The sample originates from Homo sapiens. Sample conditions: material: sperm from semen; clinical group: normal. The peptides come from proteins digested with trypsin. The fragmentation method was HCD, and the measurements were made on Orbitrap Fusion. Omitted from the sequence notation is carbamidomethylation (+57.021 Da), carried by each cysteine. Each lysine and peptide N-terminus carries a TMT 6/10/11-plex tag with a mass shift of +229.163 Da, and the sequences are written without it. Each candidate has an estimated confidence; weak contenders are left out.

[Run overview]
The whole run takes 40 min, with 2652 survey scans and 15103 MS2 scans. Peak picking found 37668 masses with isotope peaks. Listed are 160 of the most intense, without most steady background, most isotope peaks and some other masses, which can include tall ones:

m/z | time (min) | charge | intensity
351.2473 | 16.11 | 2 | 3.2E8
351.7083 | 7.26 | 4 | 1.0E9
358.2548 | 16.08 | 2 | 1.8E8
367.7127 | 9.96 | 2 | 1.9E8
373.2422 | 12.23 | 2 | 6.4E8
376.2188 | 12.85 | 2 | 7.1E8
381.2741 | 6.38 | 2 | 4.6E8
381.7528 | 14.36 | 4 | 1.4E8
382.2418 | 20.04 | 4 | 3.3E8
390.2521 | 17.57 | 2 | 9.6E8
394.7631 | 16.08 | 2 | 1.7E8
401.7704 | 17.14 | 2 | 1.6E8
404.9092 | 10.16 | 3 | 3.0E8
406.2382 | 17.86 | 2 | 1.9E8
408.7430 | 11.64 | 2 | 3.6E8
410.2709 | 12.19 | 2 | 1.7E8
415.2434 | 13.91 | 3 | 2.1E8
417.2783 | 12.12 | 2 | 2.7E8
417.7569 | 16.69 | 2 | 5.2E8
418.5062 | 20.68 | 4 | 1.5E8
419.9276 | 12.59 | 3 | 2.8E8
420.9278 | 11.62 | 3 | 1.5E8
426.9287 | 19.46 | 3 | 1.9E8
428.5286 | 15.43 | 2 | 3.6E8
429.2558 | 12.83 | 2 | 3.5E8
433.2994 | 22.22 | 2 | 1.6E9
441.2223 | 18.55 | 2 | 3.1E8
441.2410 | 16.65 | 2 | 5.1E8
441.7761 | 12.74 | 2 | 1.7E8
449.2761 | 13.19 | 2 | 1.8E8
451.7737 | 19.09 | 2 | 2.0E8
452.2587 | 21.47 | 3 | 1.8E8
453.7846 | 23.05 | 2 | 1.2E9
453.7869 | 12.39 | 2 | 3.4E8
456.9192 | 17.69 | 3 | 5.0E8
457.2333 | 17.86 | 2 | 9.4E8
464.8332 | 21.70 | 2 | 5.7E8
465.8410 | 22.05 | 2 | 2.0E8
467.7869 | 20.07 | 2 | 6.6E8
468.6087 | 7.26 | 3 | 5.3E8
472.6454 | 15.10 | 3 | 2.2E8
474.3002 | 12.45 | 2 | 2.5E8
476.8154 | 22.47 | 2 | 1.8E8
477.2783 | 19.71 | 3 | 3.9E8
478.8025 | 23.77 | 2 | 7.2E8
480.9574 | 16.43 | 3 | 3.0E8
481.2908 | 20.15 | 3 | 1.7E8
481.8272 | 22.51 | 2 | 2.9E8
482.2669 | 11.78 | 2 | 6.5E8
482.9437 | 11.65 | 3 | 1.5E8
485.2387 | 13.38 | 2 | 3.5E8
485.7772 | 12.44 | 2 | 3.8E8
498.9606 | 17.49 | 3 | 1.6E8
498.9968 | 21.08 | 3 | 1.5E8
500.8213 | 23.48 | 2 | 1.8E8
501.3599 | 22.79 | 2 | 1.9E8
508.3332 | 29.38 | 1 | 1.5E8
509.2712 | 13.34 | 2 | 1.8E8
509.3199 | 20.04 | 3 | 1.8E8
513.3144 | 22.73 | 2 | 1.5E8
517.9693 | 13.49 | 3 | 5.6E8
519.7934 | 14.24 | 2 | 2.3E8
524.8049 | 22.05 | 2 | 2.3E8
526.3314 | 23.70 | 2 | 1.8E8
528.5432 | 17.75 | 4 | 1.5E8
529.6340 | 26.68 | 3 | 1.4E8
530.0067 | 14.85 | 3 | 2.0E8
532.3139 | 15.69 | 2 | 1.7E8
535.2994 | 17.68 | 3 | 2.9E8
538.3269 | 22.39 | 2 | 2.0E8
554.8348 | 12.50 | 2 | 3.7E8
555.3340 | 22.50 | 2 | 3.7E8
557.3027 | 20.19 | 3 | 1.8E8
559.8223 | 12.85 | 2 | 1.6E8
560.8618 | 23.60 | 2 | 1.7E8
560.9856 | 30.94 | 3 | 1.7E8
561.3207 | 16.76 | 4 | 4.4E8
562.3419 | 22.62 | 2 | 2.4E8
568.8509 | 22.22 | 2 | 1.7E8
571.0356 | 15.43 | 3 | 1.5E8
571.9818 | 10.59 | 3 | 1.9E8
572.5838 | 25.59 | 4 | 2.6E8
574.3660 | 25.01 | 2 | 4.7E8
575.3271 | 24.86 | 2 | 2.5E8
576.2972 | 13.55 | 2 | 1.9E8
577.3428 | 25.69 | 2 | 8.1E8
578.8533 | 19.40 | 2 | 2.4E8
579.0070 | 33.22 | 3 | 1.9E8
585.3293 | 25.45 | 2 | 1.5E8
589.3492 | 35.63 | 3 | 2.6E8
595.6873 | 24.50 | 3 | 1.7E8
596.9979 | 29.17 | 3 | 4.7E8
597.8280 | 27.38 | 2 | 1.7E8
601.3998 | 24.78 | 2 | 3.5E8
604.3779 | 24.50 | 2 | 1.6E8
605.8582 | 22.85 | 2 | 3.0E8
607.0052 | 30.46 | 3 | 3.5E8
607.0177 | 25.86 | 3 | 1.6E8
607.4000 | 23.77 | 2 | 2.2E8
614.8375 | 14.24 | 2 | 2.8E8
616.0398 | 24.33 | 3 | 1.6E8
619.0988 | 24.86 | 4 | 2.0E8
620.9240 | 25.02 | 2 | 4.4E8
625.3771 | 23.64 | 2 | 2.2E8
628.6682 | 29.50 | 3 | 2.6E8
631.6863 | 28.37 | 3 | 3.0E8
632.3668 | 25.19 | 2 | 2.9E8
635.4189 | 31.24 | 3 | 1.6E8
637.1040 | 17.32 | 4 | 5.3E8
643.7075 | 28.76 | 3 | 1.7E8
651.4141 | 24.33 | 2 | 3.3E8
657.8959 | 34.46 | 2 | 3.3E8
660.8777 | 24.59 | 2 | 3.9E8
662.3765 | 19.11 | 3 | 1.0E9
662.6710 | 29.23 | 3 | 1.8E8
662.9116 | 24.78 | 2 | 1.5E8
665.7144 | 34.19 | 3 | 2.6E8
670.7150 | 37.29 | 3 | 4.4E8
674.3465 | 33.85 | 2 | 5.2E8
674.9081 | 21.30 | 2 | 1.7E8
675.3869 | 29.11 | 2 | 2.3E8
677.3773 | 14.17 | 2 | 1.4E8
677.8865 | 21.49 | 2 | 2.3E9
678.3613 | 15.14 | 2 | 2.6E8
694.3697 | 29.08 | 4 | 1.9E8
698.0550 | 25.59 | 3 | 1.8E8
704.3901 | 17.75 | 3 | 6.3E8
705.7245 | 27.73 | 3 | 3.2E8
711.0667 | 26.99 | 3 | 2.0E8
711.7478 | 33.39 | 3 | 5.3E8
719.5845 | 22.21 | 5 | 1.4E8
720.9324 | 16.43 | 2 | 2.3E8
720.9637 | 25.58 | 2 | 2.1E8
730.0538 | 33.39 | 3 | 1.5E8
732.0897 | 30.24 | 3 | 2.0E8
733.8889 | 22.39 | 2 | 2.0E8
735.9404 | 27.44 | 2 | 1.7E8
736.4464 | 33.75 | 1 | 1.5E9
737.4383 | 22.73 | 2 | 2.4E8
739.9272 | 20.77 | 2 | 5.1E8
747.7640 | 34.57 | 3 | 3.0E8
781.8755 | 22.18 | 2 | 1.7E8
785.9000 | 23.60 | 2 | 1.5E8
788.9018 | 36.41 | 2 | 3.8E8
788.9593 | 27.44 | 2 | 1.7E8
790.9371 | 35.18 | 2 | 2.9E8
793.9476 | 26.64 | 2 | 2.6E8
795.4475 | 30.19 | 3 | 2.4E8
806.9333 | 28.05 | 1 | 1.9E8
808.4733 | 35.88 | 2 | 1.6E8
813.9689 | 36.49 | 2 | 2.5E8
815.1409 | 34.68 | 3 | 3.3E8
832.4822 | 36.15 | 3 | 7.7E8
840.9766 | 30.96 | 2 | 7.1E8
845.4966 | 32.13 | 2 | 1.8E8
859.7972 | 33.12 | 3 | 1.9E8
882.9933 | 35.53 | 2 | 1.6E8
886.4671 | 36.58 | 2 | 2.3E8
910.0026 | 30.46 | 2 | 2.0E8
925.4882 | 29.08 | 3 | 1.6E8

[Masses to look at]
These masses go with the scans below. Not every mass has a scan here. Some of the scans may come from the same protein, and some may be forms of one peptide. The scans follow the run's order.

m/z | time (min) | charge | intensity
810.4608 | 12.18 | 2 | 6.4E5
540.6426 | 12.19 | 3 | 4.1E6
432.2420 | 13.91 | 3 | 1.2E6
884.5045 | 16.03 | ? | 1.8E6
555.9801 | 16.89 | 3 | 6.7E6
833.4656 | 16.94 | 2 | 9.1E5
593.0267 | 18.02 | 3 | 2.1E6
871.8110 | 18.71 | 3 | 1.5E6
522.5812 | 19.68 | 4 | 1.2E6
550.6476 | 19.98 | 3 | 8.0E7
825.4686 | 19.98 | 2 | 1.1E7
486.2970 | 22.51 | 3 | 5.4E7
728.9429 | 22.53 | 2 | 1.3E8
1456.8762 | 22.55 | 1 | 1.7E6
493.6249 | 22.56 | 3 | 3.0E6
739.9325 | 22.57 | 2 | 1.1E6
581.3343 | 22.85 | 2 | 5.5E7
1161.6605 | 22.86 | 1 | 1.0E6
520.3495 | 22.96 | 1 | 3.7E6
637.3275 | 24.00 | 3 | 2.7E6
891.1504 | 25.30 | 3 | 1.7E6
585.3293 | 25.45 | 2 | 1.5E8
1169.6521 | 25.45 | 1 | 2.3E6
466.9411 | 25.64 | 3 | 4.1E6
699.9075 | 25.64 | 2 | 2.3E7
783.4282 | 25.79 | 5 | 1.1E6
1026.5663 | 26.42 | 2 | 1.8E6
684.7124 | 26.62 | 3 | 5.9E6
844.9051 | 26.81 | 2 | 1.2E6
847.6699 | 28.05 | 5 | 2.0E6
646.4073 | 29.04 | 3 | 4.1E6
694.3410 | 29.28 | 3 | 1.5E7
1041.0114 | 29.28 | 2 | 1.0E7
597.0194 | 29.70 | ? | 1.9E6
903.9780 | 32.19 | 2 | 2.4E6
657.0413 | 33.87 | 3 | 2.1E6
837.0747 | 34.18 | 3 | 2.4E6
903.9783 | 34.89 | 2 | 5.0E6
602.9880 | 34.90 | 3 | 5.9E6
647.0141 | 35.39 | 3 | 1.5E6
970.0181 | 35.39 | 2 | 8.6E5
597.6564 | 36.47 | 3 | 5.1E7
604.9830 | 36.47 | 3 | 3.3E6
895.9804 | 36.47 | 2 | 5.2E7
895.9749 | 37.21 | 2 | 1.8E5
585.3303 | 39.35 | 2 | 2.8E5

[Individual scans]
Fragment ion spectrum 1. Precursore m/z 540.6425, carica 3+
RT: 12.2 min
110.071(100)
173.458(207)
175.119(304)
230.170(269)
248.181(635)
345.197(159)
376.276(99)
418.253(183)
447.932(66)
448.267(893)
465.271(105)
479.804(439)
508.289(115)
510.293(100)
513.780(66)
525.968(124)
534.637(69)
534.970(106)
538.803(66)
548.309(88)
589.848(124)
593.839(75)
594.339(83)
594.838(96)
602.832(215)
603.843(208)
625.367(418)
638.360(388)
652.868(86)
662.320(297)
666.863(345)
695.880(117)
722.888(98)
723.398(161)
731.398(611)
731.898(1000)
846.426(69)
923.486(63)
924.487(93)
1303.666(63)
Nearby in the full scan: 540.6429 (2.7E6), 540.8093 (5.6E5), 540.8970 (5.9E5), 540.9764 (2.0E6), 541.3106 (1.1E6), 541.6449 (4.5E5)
Top hit: DTTDKGQQLR
Match probability: 0.99
Ion assignments:
ion	m/z
y6^2	479.804
y9^2	638.360
b8^2	666.863
y1	175.119
b4	662.320
tag ion	230.170
b7^2	602.832
a2	418.253
b9^2	723.398
b1	345.197
prec-NH3^3	534.970
b5^2	510.293
prec-H2O^3	534.637
b6^2	538.803

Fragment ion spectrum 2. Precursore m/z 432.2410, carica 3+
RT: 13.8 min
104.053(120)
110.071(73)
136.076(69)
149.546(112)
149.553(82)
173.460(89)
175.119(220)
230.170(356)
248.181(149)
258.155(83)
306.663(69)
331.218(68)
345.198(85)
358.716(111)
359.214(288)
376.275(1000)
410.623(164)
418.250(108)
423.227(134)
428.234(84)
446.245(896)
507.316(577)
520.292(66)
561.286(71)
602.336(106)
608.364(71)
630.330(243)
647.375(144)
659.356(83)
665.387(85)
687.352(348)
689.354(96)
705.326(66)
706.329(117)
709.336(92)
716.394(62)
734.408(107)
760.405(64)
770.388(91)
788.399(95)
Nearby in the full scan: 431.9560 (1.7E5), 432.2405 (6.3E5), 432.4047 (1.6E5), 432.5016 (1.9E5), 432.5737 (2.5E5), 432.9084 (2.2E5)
Top hit: ESPSGTMK
Match probability: 0.99
Ion assignments:
ion	m/z
y1	376.275
b2	446.245
y2	507.316
tag ion	230.170
b5	687.352
b1	359.214
b4	630.330
y4-H2O	647.375
imm. M	104.053
a2	418.250
y5-H2O	734.408
a4	602.336
b6	788.399
b6-H2O	770.388
y4	665.387
b2-H2O	428.234
a5	659.356
y3	608.364
a1	331.218
a6	760.405

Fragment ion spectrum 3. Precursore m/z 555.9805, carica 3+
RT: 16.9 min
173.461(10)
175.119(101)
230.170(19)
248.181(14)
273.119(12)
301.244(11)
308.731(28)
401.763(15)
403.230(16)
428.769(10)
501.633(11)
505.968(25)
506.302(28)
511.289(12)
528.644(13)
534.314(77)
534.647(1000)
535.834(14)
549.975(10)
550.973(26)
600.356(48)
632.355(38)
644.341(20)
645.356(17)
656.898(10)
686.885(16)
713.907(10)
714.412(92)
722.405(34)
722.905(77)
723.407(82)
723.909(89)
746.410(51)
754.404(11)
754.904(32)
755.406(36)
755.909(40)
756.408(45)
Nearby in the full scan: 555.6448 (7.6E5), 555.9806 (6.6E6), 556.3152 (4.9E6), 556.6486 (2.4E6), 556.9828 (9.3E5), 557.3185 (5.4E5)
Top hit: GKM[Oxidation]ETLEIDR
Match probability: 0.90
Ion assignments:
ion	m/z
prec-CH4SO^3	534.647
y1	175.119
y6	746.410
b7^2	632.355
tag ion	230.170
y5	645.356
y3	403.230
y2-NH3	273.119
b5^2	511.289
prec-H2O^3	549.975

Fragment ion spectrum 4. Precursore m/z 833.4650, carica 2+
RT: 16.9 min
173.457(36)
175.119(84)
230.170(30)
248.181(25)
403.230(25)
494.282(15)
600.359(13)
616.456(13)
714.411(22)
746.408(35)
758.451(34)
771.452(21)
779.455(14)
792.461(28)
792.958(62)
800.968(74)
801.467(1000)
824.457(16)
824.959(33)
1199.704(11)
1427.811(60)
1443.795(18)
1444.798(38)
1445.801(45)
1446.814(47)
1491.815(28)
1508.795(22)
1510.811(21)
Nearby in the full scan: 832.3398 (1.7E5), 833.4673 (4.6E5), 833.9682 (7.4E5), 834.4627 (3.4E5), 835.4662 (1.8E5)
The same neutral mass as scan 3, at another charge and at about the same time. Recurring here: that scan's y1, y3 and y6.
Top hit: GKM[Oxidation]ETLEIDR
Match probability: 0.90
Ion assignments:
ion	m/z
prec-CH4SO^2	801.467
y1	175.119
b9-CH4SO	1427.811
y6	746.408
prec-NH3^2	824.959
tag ion	230.170
b9	1491.815
y3	403.230
prec-H2O^2	824.457
a2	616.456
b7-CH4SO	1199.704

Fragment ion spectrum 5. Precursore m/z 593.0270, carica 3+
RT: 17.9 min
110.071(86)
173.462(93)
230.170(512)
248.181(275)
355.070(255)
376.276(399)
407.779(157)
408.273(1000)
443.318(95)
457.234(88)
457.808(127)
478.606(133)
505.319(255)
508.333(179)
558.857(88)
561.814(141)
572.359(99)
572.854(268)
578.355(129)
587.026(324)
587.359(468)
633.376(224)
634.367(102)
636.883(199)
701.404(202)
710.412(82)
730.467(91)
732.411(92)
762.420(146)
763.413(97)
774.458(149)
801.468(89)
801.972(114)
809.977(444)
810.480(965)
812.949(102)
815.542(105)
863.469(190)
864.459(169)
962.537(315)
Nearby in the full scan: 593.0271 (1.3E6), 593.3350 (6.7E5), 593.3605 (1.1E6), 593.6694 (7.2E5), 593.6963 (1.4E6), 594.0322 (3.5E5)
Top hit: KLN[Deamidated]VTEQEK
Match probability: 0.98
Ion assignments:
ion	m/z
b3^2	408.273
tag ion	230.170
prec-H2O^3 13C	587.359
y1	376.276
prec-H2O^3	587.026
y6	962.537
b6^2	572.854
y2	505.319
y3	633.376
b8^2	701.404
b7^2	636.883
y5	863.469
b5^2	508.333
y4	762.420
b4^2	457.808
b3	815.542

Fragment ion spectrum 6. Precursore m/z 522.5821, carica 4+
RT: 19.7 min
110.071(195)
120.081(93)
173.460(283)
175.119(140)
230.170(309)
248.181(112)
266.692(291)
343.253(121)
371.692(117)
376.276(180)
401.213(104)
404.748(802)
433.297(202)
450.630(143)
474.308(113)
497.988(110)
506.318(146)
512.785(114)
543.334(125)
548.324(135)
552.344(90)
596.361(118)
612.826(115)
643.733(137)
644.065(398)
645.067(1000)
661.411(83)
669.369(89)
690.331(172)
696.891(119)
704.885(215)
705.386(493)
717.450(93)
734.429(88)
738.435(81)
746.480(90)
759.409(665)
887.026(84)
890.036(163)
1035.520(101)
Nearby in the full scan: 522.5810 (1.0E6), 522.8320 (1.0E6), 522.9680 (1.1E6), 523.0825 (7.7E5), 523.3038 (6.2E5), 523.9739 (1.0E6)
Top hit: LKKYEAAYGK
Match probability: 0.99
Ion assignments:
ion	m/z
tag ion	230.170
y2	433.297
y1	376.276
b5^3	450.630
b1	343.253
y3	596.361
b6^3	474.308
b7^3	497.988
b7^2	746.480
b8^3	552.344
y5	738.435

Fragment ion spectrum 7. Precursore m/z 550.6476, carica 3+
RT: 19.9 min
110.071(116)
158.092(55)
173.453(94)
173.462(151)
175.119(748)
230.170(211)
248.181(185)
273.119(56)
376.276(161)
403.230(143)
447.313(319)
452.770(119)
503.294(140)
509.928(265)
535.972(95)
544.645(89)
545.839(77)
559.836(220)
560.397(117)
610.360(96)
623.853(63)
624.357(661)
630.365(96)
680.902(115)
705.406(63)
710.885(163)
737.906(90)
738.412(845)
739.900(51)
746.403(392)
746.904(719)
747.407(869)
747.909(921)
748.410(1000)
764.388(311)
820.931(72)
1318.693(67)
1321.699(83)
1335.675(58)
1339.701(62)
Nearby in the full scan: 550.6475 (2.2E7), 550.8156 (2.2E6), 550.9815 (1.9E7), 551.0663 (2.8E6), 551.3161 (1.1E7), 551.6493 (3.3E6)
Relative to scan 4, this peptide measures about 15.99 Da lighter. Shared peaks include scan 4's y1, y3 and y6.
Top hit: GKMETLEIDR
Match probability: 0.99
Ion assignments:
ion	m/z
b9^2	738.412
y1	175.119
b7^2	624.357
y6	746.403
b6^2	559.836
tag ion	230.170
y3	403.230
b5^2	503.294
b4^2	452.770
b8^2	680.902
prec-H2O^3	544.645
y2-NH3	273.119
y1-NH3	158.092

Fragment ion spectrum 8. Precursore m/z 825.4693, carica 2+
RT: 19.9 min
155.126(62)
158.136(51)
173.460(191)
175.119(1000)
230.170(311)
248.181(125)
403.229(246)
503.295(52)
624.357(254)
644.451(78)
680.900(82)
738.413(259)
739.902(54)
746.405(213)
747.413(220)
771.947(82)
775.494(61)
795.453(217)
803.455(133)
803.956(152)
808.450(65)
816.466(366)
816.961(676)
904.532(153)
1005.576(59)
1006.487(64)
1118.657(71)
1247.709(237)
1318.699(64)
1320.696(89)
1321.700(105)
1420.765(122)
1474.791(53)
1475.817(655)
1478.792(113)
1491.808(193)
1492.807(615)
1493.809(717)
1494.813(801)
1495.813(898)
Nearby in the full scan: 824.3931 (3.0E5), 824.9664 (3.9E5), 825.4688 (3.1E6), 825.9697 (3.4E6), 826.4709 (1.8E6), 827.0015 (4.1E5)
The same neutral mass as scan 7, at another charge and at about the same time. Recurring here: scan 7's b5^2, b7^2, b8^2, b9^2, y1, y3 and y6.
Top hit: GKMETLEIDR
Match probability: 0.99
Ion assignments:
ion	m/z
y1	175.119
prec-NH3^2	816.961
b9	1475.817
prec-H2O^2	816.466
tag ion	230.170
b9^2	738.413
b7^2	624.357
y3	403.229
b7	1247.709
y6	746.405
b4	904.532
b8^2	680.900
b2	644.451
b6	1118.657
y8	1006.487
b3	775.494
b5	1005.576
b5^2	503.295

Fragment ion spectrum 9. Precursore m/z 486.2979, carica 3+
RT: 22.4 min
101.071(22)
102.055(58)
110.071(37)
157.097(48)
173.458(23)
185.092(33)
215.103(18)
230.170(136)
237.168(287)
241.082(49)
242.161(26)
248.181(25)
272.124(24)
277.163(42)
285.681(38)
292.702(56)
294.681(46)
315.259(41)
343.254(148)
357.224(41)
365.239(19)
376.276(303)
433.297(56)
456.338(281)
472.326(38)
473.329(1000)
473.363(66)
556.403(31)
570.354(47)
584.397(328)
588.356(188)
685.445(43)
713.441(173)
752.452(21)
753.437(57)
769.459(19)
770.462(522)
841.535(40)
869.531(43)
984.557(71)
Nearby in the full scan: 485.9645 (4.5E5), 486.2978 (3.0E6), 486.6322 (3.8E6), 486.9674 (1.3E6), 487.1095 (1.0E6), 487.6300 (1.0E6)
Top hit: ILQEGVDPK
Match probability: 0.99
Ion assignments:
ion	m/z
y2	473.329
b5	770.462
b3	584.397
y1	376.276
y2^2	237.168
b2	456.338
y3	588.356
b4	713.441
b1	343.254
tag ion	230.170
b7	984.557
imm. E	102.055
b5-NH3	753.437
int(GV)	157.097
y3^2	294.681
b6	869.531
a4	685.445
a1	315.259
a6	841.535
a3	556.403
int(GVD)	272.124
imm. Q	101.071
b5-H2O	752.452
int(VD)	215.103

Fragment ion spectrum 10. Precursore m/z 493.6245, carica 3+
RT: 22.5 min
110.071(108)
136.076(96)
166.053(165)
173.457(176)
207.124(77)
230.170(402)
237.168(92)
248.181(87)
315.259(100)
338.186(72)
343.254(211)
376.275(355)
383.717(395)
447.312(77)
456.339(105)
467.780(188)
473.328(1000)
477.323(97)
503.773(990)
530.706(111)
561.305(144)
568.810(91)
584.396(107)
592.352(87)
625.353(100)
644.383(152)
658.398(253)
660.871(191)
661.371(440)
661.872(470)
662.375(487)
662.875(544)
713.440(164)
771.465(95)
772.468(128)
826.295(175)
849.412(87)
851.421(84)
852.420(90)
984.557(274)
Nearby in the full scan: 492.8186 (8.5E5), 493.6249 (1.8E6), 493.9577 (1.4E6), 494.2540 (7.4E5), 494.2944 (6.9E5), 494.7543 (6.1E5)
Relative to scan 9, this peptide measures about 21.98 Da heavier. Shared peaks include that scan's b1, b2, b3, b4, y1, y2 and y2^2.
Top hit: ILQEGVDPK with a sodium ion in place of a proton (+21.982 Da); the site is not settled
Match probability: 0.90
Ion assignments:
ion	m/z
y2	473.328
tag ion	230.170
y5^2	383.717
y1	376.275
b1	343.254
b4	713.440
b3	584.396
b2	456.339
a1	315.259
y2^2	237.168
y8^2	568.810

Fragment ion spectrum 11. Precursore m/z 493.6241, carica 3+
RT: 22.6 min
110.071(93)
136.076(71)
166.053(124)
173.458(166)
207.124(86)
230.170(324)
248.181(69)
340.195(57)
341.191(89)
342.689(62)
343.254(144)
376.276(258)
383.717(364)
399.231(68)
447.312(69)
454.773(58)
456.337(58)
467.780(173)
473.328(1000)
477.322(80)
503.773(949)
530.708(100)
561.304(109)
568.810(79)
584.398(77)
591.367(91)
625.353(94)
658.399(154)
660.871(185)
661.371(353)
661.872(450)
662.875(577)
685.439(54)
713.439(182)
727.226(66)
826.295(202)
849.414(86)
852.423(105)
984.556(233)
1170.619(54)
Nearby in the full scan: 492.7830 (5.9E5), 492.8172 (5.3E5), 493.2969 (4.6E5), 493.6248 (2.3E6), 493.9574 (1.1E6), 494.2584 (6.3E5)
Same precursor as scan 10 and at about the same time. The peaks in common include scan 10's b1, b2, b3, b4, y1, y2, y5^2 and y8^2.
Top hit: ILQEGVDPK, carrying a sodium ion in place of a proton (+21.982 Da) at an undetermined site
Match probability: 0.90
Ion assignments:
ion	m/z
y2	473.328
y5^2	383.717
tag ion	230.170
y1	376.276
b4	713.439
b1	343.254
y8^2	568.810
b3	584.398
b2	456.337

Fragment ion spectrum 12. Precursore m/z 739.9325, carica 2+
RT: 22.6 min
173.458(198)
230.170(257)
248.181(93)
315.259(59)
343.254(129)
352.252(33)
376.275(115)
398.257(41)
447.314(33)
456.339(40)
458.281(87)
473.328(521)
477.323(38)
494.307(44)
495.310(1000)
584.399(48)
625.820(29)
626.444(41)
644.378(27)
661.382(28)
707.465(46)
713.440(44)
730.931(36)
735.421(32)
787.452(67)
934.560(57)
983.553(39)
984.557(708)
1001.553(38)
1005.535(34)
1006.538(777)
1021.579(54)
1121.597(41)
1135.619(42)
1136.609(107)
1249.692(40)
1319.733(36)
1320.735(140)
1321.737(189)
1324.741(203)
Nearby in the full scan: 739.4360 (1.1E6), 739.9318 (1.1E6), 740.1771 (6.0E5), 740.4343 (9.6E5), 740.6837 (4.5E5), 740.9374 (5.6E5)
The same neutral mass as scan 11, at another charge and at about the same time. Shared peaks include scan 11's b1, b2, b3, b4, y1 and y2.
Top hit: ILQEGVDPK with a sodium ion in place of a proton (+21.982 Da) (unlocalised)
Match probability: 0.90
Ion assignments:
ion	m/z
b7	1006.538
y2	473.328
tag ion	230.170
b1	343.254
y1	376.275
y8	1136.609
a1	315.259
b3	584.399
b4	713.440
b2	456.339
prec-H2O^2	730.931

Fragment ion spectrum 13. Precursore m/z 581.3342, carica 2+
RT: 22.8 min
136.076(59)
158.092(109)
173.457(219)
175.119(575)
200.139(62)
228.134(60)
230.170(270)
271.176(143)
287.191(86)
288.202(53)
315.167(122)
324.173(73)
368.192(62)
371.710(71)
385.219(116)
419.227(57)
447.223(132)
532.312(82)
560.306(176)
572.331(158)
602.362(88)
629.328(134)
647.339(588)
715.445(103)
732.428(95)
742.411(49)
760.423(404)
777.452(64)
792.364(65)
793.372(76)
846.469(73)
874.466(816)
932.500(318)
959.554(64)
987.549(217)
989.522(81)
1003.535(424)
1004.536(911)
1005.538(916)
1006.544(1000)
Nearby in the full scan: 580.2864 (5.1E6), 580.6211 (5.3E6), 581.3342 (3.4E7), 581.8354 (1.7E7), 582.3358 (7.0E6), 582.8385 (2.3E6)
Top hit: GCLSLNLR
Match probability: 0.99
Ion assignments:
ion	m/z
b6	874.466
b4	647.339
y1	175.119
b5	760.423
tag ion	230.170
b7	987.549
b3	560.306
prec-H2O^2	572.331
y2-NH3	271.176
b4-H2O	629.328
b2	447.223
int(SLN)	315.167
y3-NH3	385.219
y1-NH3	158.092
y6	715.445
a5	732.428
y5	602.362
b1	287.191
a3	532.312
a6	846.469
a7	959.554
int(LN-CO)	200.139
int(LN)	228.134
a2	419.227
y2	288.202
b5-H2O	742.411

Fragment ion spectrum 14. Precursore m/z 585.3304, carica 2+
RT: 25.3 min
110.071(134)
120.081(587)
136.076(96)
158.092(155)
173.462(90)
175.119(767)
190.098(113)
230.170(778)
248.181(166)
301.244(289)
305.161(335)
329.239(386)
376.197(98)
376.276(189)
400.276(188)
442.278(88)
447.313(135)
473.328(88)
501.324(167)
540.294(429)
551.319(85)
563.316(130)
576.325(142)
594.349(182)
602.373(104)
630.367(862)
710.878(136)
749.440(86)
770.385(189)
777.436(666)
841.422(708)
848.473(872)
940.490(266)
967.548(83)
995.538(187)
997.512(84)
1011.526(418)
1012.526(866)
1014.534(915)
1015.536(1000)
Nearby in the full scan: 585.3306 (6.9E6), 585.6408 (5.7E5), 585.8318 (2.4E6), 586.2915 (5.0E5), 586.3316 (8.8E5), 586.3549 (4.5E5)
Top hit: VATEFAFR
Match probability: 0.99
Ion assignments:
ion	m/z
b6	848.473
b4	630.367
tag ion	230.170
y1	175.119
y7	841.422
b5	777.436
imm. F	120.081
y4	540.294
b1	329.239
y2-NH3	305.161
a1	301.244
y6	770.385
b2	400.276
b7	995.538
b3	501.324
y1-NH3	158.092
prec-H2O^2	576.325
a4	602.373
y3-NH3	376.197
a3	473.328
a5	749.440
a7	967.548

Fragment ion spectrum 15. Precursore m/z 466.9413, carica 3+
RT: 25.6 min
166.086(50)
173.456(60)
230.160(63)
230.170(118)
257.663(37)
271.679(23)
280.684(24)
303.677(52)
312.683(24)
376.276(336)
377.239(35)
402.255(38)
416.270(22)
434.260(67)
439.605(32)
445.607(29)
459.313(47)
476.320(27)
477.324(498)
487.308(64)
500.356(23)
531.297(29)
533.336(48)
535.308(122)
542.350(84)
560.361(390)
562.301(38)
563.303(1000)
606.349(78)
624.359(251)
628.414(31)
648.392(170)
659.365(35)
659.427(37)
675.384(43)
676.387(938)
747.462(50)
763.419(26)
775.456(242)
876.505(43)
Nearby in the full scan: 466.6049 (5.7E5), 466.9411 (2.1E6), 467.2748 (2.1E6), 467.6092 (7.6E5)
Top hit: FGELVM[Oxidation]TK
Match probability: 0.99
Ion assignments:
ion	m/z
b3	563.303
b4	676.387
y2	477.324
y3-CH4SO	560.361
y1	376.276
y3	624.359
b5	775.456
a4	648.392
a3	535.308
tag ion	230.170
y3-H2O	606.349
b2	434.260
y2-H2O^2	230.160
y3-H2O^2	303.677
a5	747.462
y2-H2O	459.313
y4-CH4SO	659.427
b1	377.239
prec-CH4SO^3	445.607
y3-CH4SO^2	280.684
y3^2	312.683

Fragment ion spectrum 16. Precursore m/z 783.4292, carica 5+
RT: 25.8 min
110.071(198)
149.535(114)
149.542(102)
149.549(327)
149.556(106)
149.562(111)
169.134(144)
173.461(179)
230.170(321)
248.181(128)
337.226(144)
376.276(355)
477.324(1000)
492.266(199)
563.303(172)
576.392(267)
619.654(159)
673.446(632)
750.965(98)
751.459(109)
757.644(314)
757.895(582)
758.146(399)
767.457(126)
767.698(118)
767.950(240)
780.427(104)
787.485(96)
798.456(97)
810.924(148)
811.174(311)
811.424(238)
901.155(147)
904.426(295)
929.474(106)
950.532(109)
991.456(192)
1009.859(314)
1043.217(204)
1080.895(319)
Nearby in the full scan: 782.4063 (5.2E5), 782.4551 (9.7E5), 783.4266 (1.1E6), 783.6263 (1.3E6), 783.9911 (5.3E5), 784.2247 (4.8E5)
Top hit: FDAPEDSHLEKEPLEKFPDDVNPVTK
Match probability: 0.90
Ion assignments:
ion	m/z
y2	477.324
y4	673.446
y1	376.276
tag ion	230.170
b22^3	1080.895
b20^3	1009.859
b6	904.426
y3	576.392
b2	492.266
imm. H	110.071
b7	991.456
b3	563.303
b12^3	619.654
y4^2	337.226
y5	787.485

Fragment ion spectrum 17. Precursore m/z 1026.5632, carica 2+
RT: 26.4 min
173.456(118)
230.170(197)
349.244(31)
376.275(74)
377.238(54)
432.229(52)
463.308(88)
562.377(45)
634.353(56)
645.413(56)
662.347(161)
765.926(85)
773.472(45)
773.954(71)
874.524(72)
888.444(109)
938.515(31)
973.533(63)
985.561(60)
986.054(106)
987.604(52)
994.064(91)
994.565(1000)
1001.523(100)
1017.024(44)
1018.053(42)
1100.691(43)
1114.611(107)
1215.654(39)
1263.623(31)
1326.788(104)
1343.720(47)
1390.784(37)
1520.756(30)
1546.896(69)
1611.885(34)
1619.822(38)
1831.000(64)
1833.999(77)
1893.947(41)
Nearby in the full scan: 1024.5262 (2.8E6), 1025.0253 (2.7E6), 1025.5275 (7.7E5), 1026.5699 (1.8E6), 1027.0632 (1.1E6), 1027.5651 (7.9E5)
Top hit: FGGGNPELLTQM[Oxidation]VSK
Match probability: 0.99
Ion assignments:
ion	m/z
prec-CH4SO^2	994.565
tag ion	230.170
b5	662.347
b7	888.444
b9	1114.611
y10-CH4SO	1326.788
b8	1001.523
y2	463.308
y1	376.275
y6-CH4SO	874.524
a8	973.533
a5	634.353
y4-CH4SO	645.413
b1	377.238
y7-CH4SO	987.604
b11	1343.720
y3	562.377
y5-CH4SO	773.472
y8-CH4SO	1100.691
prec-NH3^2	1018.053
b10	1215.654
y10	1390.784
y14-CH4SO	1611.885
y6	938.515
a1	349.244

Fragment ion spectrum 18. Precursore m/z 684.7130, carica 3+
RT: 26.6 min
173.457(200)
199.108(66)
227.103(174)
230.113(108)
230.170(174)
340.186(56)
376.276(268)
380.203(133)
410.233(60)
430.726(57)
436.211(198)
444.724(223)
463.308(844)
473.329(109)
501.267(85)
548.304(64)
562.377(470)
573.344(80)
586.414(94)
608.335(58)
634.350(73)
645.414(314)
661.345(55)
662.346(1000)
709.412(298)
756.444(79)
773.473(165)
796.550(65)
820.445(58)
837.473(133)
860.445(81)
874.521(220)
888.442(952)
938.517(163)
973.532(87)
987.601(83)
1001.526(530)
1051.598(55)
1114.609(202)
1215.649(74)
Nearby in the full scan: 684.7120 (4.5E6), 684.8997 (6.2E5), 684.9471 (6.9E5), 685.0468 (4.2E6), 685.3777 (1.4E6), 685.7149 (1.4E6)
Same neutral mass as scan 17, in a different charge state and at about the same time. Recurring here: scan 17's b7, b8, b9, b10, y1, y2, y3 and y6.
Top hit: FGGGNPELLTQM[Oxidation]VSK
Match probability: 0.99
Ion assignments:
ion	m/z
b5	662.346
b7	888.442
y2	463.308
b8	1001.526
y3	562.377
y4-CH4SO	645.414
y4	709.412
y1	376.276
y6-CH4SO	874.521
b9	1114.609
tag ion	230.170
int(PE)	227.103
y5-CH4SO	773.473
y6	938.517
y5	837.473
int(TQ)	230.113
a8	973.532
y7-CH4SO	987.601
a7	860.445
b10	1215.649
a5	634.350
int(PE-CO)	199.108
b4	548.304
y5-H2O^2	410.233
y5-NH3	820.445
int(PEL)	340.186
y7	1051.598

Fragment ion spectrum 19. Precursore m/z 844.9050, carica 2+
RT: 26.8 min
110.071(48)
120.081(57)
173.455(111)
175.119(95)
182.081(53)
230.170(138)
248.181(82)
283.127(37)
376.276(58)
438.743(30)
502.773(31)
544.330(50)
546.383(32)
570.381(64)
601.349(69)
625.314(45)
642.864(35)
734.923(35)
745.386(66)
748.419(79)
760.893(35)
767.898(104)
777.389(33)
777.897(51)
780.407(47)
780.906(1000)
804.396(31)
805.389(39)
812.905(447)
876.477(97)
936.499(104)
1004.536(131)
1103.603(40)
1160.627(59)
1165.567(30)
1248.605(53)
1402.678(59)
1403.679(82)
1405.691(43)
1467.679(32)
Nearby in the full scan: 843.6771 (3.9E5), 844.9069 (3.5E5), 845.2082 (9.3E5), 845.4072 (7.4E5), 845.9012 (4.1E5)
Top hit: M[Oxidation]M[Oxidation]NDQLMFLER
Match probability: 0.90
Ion assignments:
ion	m/z
prec-CH4SO^2	812.905
tag ion	230.170
y7	936.499
y1	175.119
imm. F	120.081
y10-CH4SO	1248.605
y9	1165.567

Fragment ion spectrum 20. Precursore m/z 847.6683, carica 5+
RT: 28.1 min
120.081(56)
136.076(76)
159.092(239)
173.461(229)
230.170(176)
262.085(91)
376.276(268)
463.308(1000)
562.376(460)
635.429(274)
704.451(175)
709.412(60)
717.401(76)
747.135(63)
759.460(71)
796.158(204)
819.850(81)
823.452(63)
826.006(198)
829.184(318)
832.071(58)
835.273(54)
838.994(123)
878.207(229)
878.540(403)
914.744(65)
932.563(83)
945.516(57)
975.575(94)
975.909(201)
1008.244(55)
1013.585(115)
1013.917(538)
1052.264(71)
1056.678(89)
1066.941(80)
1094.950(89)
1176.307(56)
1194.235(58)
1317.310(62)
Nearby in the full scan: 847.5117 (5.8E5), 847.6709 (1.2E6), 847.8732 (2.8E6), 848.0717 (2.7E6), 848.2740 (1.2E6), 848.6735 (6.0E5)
Top hit: LKKPDQAIKGDQFVFYEDWGENM[Oxidation]VSK
Match probability: 0.99
Ion assignments:
ion	m/z
y2	463.308
b18^3	1013.917
y3	562.376
b15^3 13C	878.540
b14^3	829.184
b5^2	635.429
y1	376.276
imm. W	159.092
b15^3	878.207
b13^3	796.158
b17^3 13C	975.909
tag ion	230.170
b11^3	704.451
b17^3	975.575
int(NM[Oxidation])	262.085
b20^3	1094.950
b16^3	932.563
imm. Y	136.076
y5-CH4SO	759.460
b12^3	747.135
y5	823.452
y4	709.412
y7-CH4SO	945.516
imm. F	120.081

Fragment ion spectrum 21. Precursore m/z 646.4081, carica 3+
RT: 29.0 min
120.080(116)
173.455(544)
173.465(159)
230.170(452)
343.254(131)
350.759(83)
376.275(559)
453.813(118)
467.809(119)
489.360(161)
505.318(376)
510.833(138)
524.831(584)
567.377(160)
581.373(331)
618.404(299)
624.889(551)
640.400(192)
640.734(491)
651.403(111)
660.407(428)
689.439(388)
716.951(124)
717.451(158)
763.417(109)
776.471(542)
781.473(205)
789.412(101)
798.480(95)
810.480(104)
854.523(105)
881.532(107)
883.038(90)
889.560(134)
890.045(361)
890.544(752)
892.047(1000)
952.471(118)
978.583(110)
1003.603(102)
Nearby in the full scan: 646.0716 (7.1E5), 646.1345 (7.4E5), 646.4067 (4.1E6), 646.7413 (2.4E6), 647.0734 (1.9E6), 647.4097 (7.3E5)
Top hit: LKSFNLSALEK
Match probability: 0.99
Ion assignments:
ion	m/z
b5^2	524.831
y1	376.275
b7^2	624.889
y5	776.471
prec-NH3^3	640.734
tag ion	230.170
b8^2	660.407
y4	689.439
y2	505.318
b6^2	581.373
y3	618.404
b10^2	781.473
prec-H2O^3	640.400
b9^2 13C	717.451
y6	889.560
b1	343.254
b9^2	716.951
b4^2	467.809
imm. F	120.080
b8-H2O^2	651.403
y7	1003.603
b2^2	350.759

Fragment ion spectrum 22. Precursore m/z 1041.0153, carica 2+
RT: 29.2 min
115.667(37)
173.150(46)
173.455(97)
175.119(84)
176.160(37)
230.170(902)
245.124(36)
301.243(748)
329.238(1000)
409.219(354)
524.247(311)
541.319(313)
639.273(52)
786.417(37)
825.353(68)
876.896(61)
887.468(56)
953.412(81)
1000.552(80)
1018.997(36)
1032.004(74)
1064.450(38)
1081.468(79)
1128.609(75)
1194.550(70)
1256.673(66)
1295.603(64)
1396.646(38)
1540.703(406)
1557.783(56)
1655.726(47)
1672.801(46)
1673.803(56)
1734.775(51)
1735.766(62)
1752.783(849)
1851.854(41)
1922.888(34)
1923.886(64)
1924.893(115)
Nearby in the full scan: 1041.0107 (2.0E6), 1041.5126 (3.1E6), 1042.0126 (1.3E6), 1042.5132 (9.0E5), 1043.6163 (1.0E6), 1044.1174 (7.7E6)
Top hit: VPDGSTTLQQWDDFSR
Match probability: 0.99
Ion assignments:
ion	m/z
b1	329.238
tag ion	230.170
y15	1752.783
a1	301.243
y13	1540.703
y3	409.219
b3	541.319
y4	524.247
y1	175.119
y7	953.412
b8	1000.552
y8	1081.468
b9	1128.609
prec-H2O^2	1032.004
y9	1194.550
y6	825.353
b10	1256.673
y10	1295.603
y15-NH3	1735.766
y15^2	876.896
b13 13C	1673.803
b12	1557.783
b7	887.468
y5	639.273
y15-H2O	1734.775
y14	1655.726
b13	1672.801
y8-NH3	1064.450
y11	1396.646
b6	786.417
y2-NH3	245.124

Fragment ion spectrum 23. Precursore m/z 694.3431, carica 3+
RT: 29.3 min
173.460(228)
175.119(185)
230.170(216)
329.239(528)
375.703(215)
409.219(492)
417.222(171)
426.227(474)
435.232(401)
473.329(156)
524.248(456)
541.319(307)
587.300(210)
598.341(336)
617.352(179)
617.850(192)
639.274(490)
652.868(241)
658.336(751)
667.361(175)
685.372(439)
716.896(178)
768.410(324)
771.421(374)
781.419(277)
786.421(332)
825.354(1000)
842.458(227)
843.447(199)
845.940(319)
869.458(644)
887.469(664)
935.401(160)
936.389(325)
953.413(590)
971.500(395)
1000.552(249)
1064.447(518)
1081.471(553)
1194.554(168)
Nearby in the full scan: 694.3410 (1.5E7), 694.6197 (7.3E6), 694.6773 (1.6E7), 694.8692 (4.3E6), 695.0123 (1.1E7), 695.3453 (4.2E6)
The same neutral mass as scan 22, in a different charge state and at about the same time. The peaks in common include scan 22's y1, y3, y4, y5, y6, y7, y8 and y9.
Top hit: VPDGSTTLQQWDDFSR
Match probability: 0.99
Ion assignments:
ion	m/z
y6	825.354
b7	887.469
b7-H2O	869.458
y7	953.413
y8	1081.471
b1	329.239
y8-NH3	1064.447
y3	409.219
y5	639.274
y4	524.248
b5	685.372
b4	598.341
b6	786.421
y7-NH3	936.389
b6-H2O	768.410
b3	541.319
b8	1000.552
tag ion	230.170
y1	175.119
b5-H2O	667.361
y9	1194.554
y7-H2O	935.401

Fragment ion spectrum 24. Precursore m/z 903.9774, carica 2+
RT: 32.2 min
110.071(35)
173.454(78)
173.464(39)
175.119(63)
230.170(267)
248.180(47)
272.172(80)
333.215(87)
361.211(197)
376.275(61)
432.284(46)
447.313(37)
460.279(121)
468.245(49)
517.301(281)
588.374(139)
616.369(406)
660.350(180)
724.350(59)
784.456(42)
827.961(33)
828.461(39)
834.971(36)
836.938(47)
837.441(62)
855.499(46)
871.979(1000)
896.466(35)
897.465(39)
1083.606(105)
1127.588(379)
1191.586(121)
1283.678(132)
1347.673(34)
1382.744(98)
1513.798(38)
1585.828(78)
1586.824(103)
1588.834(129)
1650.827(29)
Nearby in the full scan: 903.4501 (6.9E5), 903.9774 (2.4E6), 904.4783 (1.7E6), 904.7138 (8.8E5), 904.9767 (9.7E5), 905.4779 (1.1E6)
Top hit: MVGVPAALDMM[Oxidation]LTGR
Match probability: 0.50
Lower-ranked matches: MVGVPAALDM[Oxidation]MLTGR (0.45)
Localization is not certain.
Ion assignments under the best match:
ion	m/z
prec-CH4SO^2	871.979
b4	616.369
y11-CH4SO	1127.588
b3	517.301
tag ion	230.170
b1	361.211
y6-CH4SO	660.350
a4	588.374
y13-CH4SO	1283.678
b2	460.279
y11	1191.586
b9	1083.606
y14-CH4SO	1382.744
a1	333.215
y1	175.119
y6	724.350
int(PAALD)	468.245
a2	432.284
b7	855.499
b6	784.456
y13	1347.673

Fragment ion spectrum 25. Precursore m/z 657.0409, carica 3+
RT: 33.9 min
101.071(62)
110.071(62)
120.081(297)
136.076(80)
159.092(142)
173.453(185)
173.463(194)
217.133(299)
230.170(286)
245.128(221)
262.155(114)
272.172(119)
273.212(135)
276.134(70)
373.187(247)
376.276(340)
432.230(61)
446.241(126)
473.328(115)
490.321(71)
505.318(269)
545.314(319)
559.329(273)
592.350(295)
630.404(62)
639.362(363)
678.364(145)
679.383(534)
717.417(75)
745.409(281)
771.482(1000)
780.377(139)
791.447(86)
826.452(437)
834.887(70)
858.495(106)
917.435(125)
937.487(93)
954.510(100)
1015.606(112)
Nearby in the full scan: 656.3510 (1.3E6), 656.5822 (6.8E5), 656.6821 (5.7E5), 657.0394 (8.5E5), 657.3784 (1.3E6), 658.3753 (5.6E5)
Top hit: DSLILPFQFSSEK
Match probability: 0.99
Ion assignments:
ion	m/z
b5	771.482
y4	679.383
y5	826.452
y1	376.276
b3	545.314
int(PF-CO)	217.133
imm. F	120.081
y3	592.350
tag ion	230.170
y2	505.318
int(PFQ)	373.187
int(PF)	245.128
b7	1015.606
y6	954.510
y6-NH3	937.487
int(FQ)	276.134
imm. Q	101.071
b2	432.230
Probable second peptide in the scan: ESIWLPFMETELHCDEK [z=4] - b3 559.329, b4 745.409, y4 780.377, b5 858.495, y5 917.435

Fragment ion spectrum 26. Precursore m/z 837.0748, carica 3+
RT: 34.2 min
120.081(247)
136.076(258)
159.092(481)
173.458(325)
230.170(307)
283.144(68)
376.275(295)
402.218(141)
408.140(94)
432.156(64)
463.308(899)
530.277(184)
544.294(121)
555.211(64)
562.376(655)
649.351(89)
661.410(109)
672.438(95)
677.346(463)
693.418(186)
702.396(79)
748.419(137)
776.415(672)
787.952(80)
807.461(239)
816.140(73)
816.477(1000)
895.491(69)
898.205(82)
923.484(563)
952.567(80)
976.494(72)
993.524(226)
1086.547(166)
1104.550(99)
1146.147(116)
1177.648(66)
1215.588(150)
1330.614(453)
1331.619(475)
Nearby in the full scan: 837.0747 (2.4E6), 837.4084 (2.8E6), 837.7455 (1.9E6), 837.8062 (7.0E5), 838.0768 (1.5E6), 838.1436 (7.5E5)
Against scan 20, this peptide measures about 1725.10 Da lighter. Recurring here: scan 20's y1, y2 and y3.
Top hit: GDQFVFYEDWGENMVSK
Match probability: 0.99
Ion assignments:
ion	m/z
y2	463.308
b5	776.415
y3	562.376
b6	923.484
imm. W	159.092
b9 13C	1331.619
b4	677.346
b9	1330.614
tag ion	230.170
y1	376.275
imm. Y	136.076
imm. F	120.081
y5	807.461
y7	993.524
y4	693.418
b3	530.277
b7	1086.547
b8	1215.588
b2	402.218
a5	748.419
int(YED)	408.140
a4	649.351
y7-NH3	976.494
a6	895.491
int(FYED)	555.211
int(GENM)	432.156

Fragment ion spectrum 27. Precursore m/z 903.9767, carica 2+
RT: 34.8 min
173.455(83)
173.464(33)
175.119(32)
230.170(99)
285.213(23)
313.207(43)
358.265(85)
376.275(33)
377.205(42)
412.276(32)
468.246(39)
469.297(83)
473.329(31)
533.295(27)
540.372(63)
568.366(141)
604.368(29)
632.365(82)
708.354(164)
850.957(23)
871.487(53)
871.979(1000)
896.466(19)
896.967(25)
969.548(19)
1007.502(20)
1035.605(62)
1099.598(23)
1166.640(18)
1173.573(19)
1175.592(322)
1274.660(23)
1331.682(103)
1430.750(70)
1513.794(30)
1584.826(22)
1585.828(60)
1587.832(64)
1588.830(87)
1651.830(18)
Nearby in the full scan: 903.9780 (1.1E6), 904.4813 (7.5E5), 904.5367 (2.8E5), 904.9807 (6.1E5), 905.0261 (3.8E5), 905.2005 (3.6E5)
Top hit: M[Oxidation]VGVPAALDMMLTGR
Match probability: 0.99
Ion assignments:
ion	m/z
prec-CH4SO^2	871.979
y11	1175.592
y6	708.354
b4-CH4SO	568.366
y13	1331.682
tag ion	230.170
b3-CH4SO	469.297
b4	632.365
y14	1430.750
b9-CH4SO	1035.605
b7	871.487
b1	377.205
int(PAALD)	468.246
b2-CH4SO	412.276
y1	175.119
a4	604.368
b3	533.295
y12	1274.660
b9	1099.598
y9	1007.502
b10-CH4SO	1166.640

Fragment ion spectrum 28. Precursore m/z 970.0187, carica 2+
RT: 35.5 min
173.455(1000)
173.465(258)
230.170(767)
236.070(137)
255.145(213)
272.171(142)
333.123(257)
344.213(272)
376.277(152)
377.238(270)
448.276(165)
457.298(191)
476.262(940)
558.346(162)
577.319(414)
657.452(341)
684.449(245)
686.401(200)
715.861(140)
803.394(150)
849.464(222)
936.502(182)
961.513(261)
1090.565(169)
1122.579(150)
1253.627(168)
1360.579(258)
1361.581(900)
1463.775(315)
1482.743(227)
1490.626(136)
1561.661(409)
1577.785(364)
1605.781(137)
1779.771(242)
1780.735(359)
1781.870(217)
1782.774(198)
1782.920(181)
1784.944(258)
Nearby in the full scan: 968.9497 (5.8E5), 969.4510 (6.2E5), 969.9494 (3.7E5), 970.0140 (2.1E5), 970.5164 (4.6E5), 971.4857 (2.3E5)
Top hit: NLTQYSWLLDGFPR
Match probability: 0.99
Ion assignments:
ion	m/z
y4	476.262
tag ion	230.170
b10	1463.775
b1	344.213
prec-NH3^2	961.513
y12	1482.743
b5	849.464
y2-NH3	255.145
b4	686.401
b2	457.298
b6	936.502
y9	1090.565
y10	1253.627
b3	558.346
b7	1122.579
y2	272.171

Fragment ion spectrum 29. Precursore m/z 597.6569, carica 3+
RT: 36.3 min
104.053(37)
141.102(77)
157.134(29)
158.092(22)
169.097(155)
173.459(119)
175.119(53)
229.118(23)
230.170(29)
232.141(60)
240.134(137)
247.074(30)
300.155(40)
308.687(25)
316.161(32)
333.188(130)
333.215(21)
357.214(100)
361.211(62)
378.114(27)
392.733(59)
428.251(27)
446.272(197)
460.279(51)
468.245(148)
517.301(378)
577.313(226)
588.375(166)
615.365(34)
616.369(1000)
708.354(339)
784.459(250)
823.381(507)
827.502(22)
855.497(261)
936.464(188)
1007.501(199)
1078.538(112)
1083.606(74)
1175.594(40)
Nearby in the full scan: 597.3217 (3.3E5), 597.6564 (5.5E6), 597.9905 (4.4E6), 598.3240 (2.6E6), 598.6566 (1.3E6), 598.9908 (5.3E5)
Against scan 27, the neutral mass is about 15.99 Da lighter. The peaks in common include that scan's y1, y6, y9 and y11. Moved by the same mass: scan 27's b1 to 361.211, b3 to 517.301, b4 to 616.369, b7 to 855.497, b9 to 1083.606.
Top hit: MVGVPAALDMMLTGR
Match probability: 0.99
Ion assignments:
ion	m/z
b4	616.369
y7	823.381
b3	517.301
y6	708.354
b7	855.497
b6	784.459
y5	577.313
y9	1007.501
y4	446.272
y8	936.464
a4	588.375
int(PA)	169.097
int(PAALD)	468.245
int(PAA)	240.134
y3	333.188
y10	1078.538
int(PA-CO)	141.102
b9	1083.606
b1	361.211
y2	232.141
y1	175.119
b2	460.279
y11	1175.594
int(ALD)	300.155
imm. M	104.053
y3-NH3	316.161
int(DM)	247.074
tag ion	230.170
int(DMM)	378.114
int(LD)	229.118
y1-NH3	158.092
a7	827.502
a1	333.215

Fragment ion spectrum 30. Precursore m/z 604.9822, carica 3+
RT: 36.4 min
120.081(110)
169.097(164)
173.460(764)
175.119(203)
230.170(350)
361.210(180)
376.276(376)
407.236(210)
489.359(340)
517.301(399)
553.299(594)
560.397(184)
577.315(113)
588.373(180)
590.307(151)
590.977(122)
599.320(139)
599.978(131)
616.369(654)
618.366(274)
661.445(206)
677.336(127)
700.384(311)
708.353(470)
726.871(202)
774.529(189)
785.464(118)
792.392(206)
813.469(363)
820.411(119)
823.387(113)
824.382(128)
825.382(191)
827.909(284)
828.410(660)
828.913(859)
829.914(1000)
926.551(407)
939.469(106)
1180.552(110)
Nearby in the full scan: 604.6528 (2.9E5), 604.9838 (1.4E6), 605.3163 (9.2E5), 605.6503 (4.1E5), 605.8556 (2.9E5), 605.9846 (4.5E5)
Relative to scan 29, this peptide measures about 21.98 Da heavier. The peaks in common include scan 29's b1, b3, b4, y1, y5 and y6.
Top hit: MVGVPAALDMMLTGR with a sodium ion in place of a proton (+21.982 Da) (unlocalised)
Match probability: 0.90
Ion assignments:
ion	m/z
b4	616.369
y6	708.353
b3	517.301
tag ion	230.170
y1	175.119
y14^2	726.871
b1	361.210
a4	588.373
y13^2	677.336
y5	577.315
y11-NH3	1180.552

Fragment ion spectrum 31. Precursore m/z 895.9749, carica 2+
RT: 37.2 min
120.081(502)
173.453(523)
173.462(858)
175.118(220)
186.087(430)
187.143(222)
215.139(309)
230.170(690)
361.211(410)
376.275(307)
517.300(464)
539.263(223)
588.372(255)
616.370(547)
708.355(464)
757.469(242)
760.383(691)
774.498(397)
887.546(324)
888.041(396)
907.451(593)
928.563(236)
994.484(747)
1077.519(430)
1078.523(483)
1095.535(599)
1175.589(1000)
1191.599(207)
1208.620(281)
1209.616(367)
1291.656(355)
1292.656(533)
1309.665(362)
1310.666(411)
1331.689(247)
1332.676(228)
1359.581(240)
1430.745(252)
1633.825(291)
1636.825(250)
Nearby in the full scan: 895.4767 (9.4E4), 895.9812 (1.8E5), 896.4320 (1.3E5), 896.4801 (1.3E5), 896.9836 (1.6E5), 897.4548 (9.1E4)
The same neutral mass as scan 29, at another charge. The peaks in common include scan 29's b1, b3, b4, y1, y6, y10 and y11.
Top hit: MVGVPAALDMMLTGR
Match probability: 0.90
Ion assignments:
ion	m/z
y11	1175.589
tag ion	230.170
b4	616.370
y10	1078.523
b3	517.300
y6	708.355
b1	361.211
a4	588.372
y14	1430.745
y13	1331.689
y1	175.118

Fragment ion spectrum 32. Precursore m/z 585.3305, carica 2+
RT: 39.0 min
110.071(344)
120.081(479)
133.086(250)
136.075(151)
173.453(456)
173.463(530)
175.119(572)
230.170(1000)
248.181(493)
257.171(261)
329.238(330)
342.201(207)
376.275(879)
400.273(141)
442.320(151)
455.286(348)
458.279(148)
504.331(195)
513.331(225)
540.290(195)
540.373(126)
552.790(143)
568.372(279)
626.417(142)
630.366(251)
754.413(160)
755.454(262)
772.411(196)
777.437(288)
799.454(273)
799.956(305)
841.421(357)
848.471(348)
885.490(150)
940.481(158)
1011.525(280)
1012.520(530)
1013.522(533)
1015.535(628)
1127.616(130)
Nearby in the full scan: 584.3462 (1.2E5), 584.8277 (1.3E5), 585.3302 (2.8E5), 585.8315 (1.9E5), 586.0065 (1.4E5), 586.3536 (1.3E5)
Same precursor as scan 14, but 14 min later. The peaks in common include scan 14's b1, b2, b4, b5, b6, y1, y4 and y7.
Top hit: VATEFAFR
Match probability: 0.99
Ion assignments:
ion	m/z
tag ion	230.170
y1	175.119
imm. F	120.081
y7	841.421
b6	848.471
b1	329.238
b5	777.437
b4	630.366
y4	540.290
b2	400.273

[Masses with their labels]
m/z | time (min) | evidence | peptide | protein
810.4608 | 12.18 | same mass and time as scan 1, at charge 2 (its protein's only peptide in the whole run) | DTTDKGQQLR | EIF2B5 (rests on one peptide)
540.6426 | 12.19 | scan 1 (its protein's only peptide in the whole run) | DTTDKGQQLR | EIF2B5 (rests on one peptide)
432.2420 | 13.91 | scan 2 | ESPSGTMK | APEH
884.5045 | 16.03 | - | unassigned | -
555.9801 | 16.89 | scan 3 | GKM[Oxidation]ETLEIDR | TEKT2
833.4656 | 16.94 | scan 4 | GKM[Oxidation]ETLEIDR | TEKT2
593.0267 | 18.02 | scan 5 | KLN[Deamidated]VTEQEK | ENO1
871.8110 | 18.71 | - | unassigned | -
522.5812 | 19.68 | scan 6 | LKKYEAAYGK | HADHA
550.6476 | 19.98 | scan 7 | GKMETLEIDR | TEKT2
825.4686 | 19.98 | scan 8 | GKMETLEIDR | TEKT2
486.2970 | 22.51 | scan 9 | ILQEGVDPK | HADHA
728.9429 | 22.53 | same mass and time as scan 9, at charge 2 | ILQEGVDPK | HADHA
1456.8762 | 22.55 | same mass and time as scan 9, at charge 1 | ILQEGVDPK | HADHA
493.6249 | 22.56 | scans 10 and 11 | ILQEGVDPK with a sodium ion in place of a proton (+21.982 Da) (unlocalised) | HADHA
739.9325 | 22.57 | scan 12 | ILQEGVDPK and a sodium ion in place of a proton (+21.982 Da), position not fixed by the fragments | HADHA
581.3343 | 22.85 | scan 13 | GCLSLNLR | TEKT2
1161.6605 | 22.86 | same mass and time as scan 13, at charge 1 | GCLSLNLR | TEKT2
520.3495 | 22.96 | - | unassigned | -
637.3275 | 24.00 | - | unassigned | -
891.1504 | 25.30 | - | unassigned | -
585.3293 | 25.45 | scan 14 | VATEFAFR | TEKT2
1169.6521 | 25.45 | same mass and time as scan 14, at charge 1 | VATEFAFR | TEKT2
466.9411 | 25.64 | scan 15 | FGELVM[Oxidation]TK | HADHA
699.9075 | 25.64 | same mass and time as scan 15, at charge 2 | FGELVM[Oxidation]TK | HADHA
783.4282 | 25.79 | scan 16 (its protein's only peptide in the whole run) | FDAPEDSHLEKEPLEKFPDDVNPVTK | SDHAF4 (rests on one peptide)
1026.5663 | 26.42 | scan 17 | FGGGNPELLTQM[Oxidation]VSK | HADHA
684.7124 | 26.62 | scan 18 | FGGGNPELLTQM[Oxidation]VSK | HADHA
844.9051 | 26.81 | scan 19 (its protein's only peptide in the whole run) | M[Oxidation]M[Oxidation]NDQLMFLER | FOLH1 (or a close relative) (rests on one peptide)
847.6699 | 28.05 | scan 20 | LKKPDQAIKGDQFVFYEDWGENM[Oxidation]VSK | APEH
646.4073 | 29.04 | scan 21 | LKSFNLSALEK | APEH
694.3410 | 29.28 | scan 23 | VPDGSTTLQQWDDFSR | TEKT2
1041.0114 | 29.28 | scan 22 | VPDGSTTLQQWDDFSR | TEKT2
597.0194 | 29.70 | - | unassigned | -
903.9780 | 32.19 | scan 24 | MVGVPAALDMM[Oxidation]LTGR (site uncertain) | HADHA
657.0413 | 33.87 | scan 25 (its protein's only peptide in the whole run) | DSLILPFQFSSEK | ELP5 (rests on one peptide)
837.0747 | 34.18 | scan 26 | GDQFVFYEDWGENMVSK | APEH
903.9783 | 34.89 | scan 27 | M[Oxidation]VGVPAALDMMLTGR | HADHA
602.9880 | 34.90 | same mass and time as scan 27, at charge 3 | M[Oxidation]VGVPAALDMMLTGR | HADHA
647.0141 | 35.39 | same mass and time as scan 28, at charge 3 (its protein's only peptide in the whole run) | NLTQYSWLLDGFPR | AK3 (rests on one peptide)
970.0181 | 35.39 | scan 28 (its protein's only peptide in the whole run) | NLTQYSWLLDGFPR | AK3 (rests on one peptide)
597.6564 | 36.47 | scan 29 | MVGVPAALDMMLTGR | HADHA
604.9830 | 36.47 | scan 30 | MVGVPAALDMMLTGR and a sodium ion in place of a proton (+21.982 Da), position not fixed by the fragments | HADHA
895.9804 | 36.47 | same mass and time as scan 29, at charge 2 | MVGVPAALDMMLTGR | HADHA
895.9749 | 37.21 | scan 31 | MVGVPAALDMMLTGR | HADHA
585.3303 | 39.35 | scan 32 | VATEFAFR | TEKT2

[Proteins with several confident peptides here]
- Scans 2, 20, 21 and 26: 4 peptides of Acylamino-acid-releasing enzyme (APEH, P13798). These scans cover residues 96-103, 130-140 and 194-219 of its 732 residues.
- Scans 3, 4, 7, 8, 13, 14, 22, 23 and 32: 4 peptides of Tektin-2 (TEKT2, Q9UIF3). These scans cover residues 178-195, 208-223 and 259-266 of its 430 residues.
- Scans 6, 9, 10, 11, 12, 15, 17, 18, 24, 27, 29, 30 and 31: 5 peptides of Trifunctional enzyme subunit alpha, mitochondrial (HADHA, P40939). These scans cover residues 191-205, 327-334, 561-569, 611-625 and 733-742 of its 763 residues.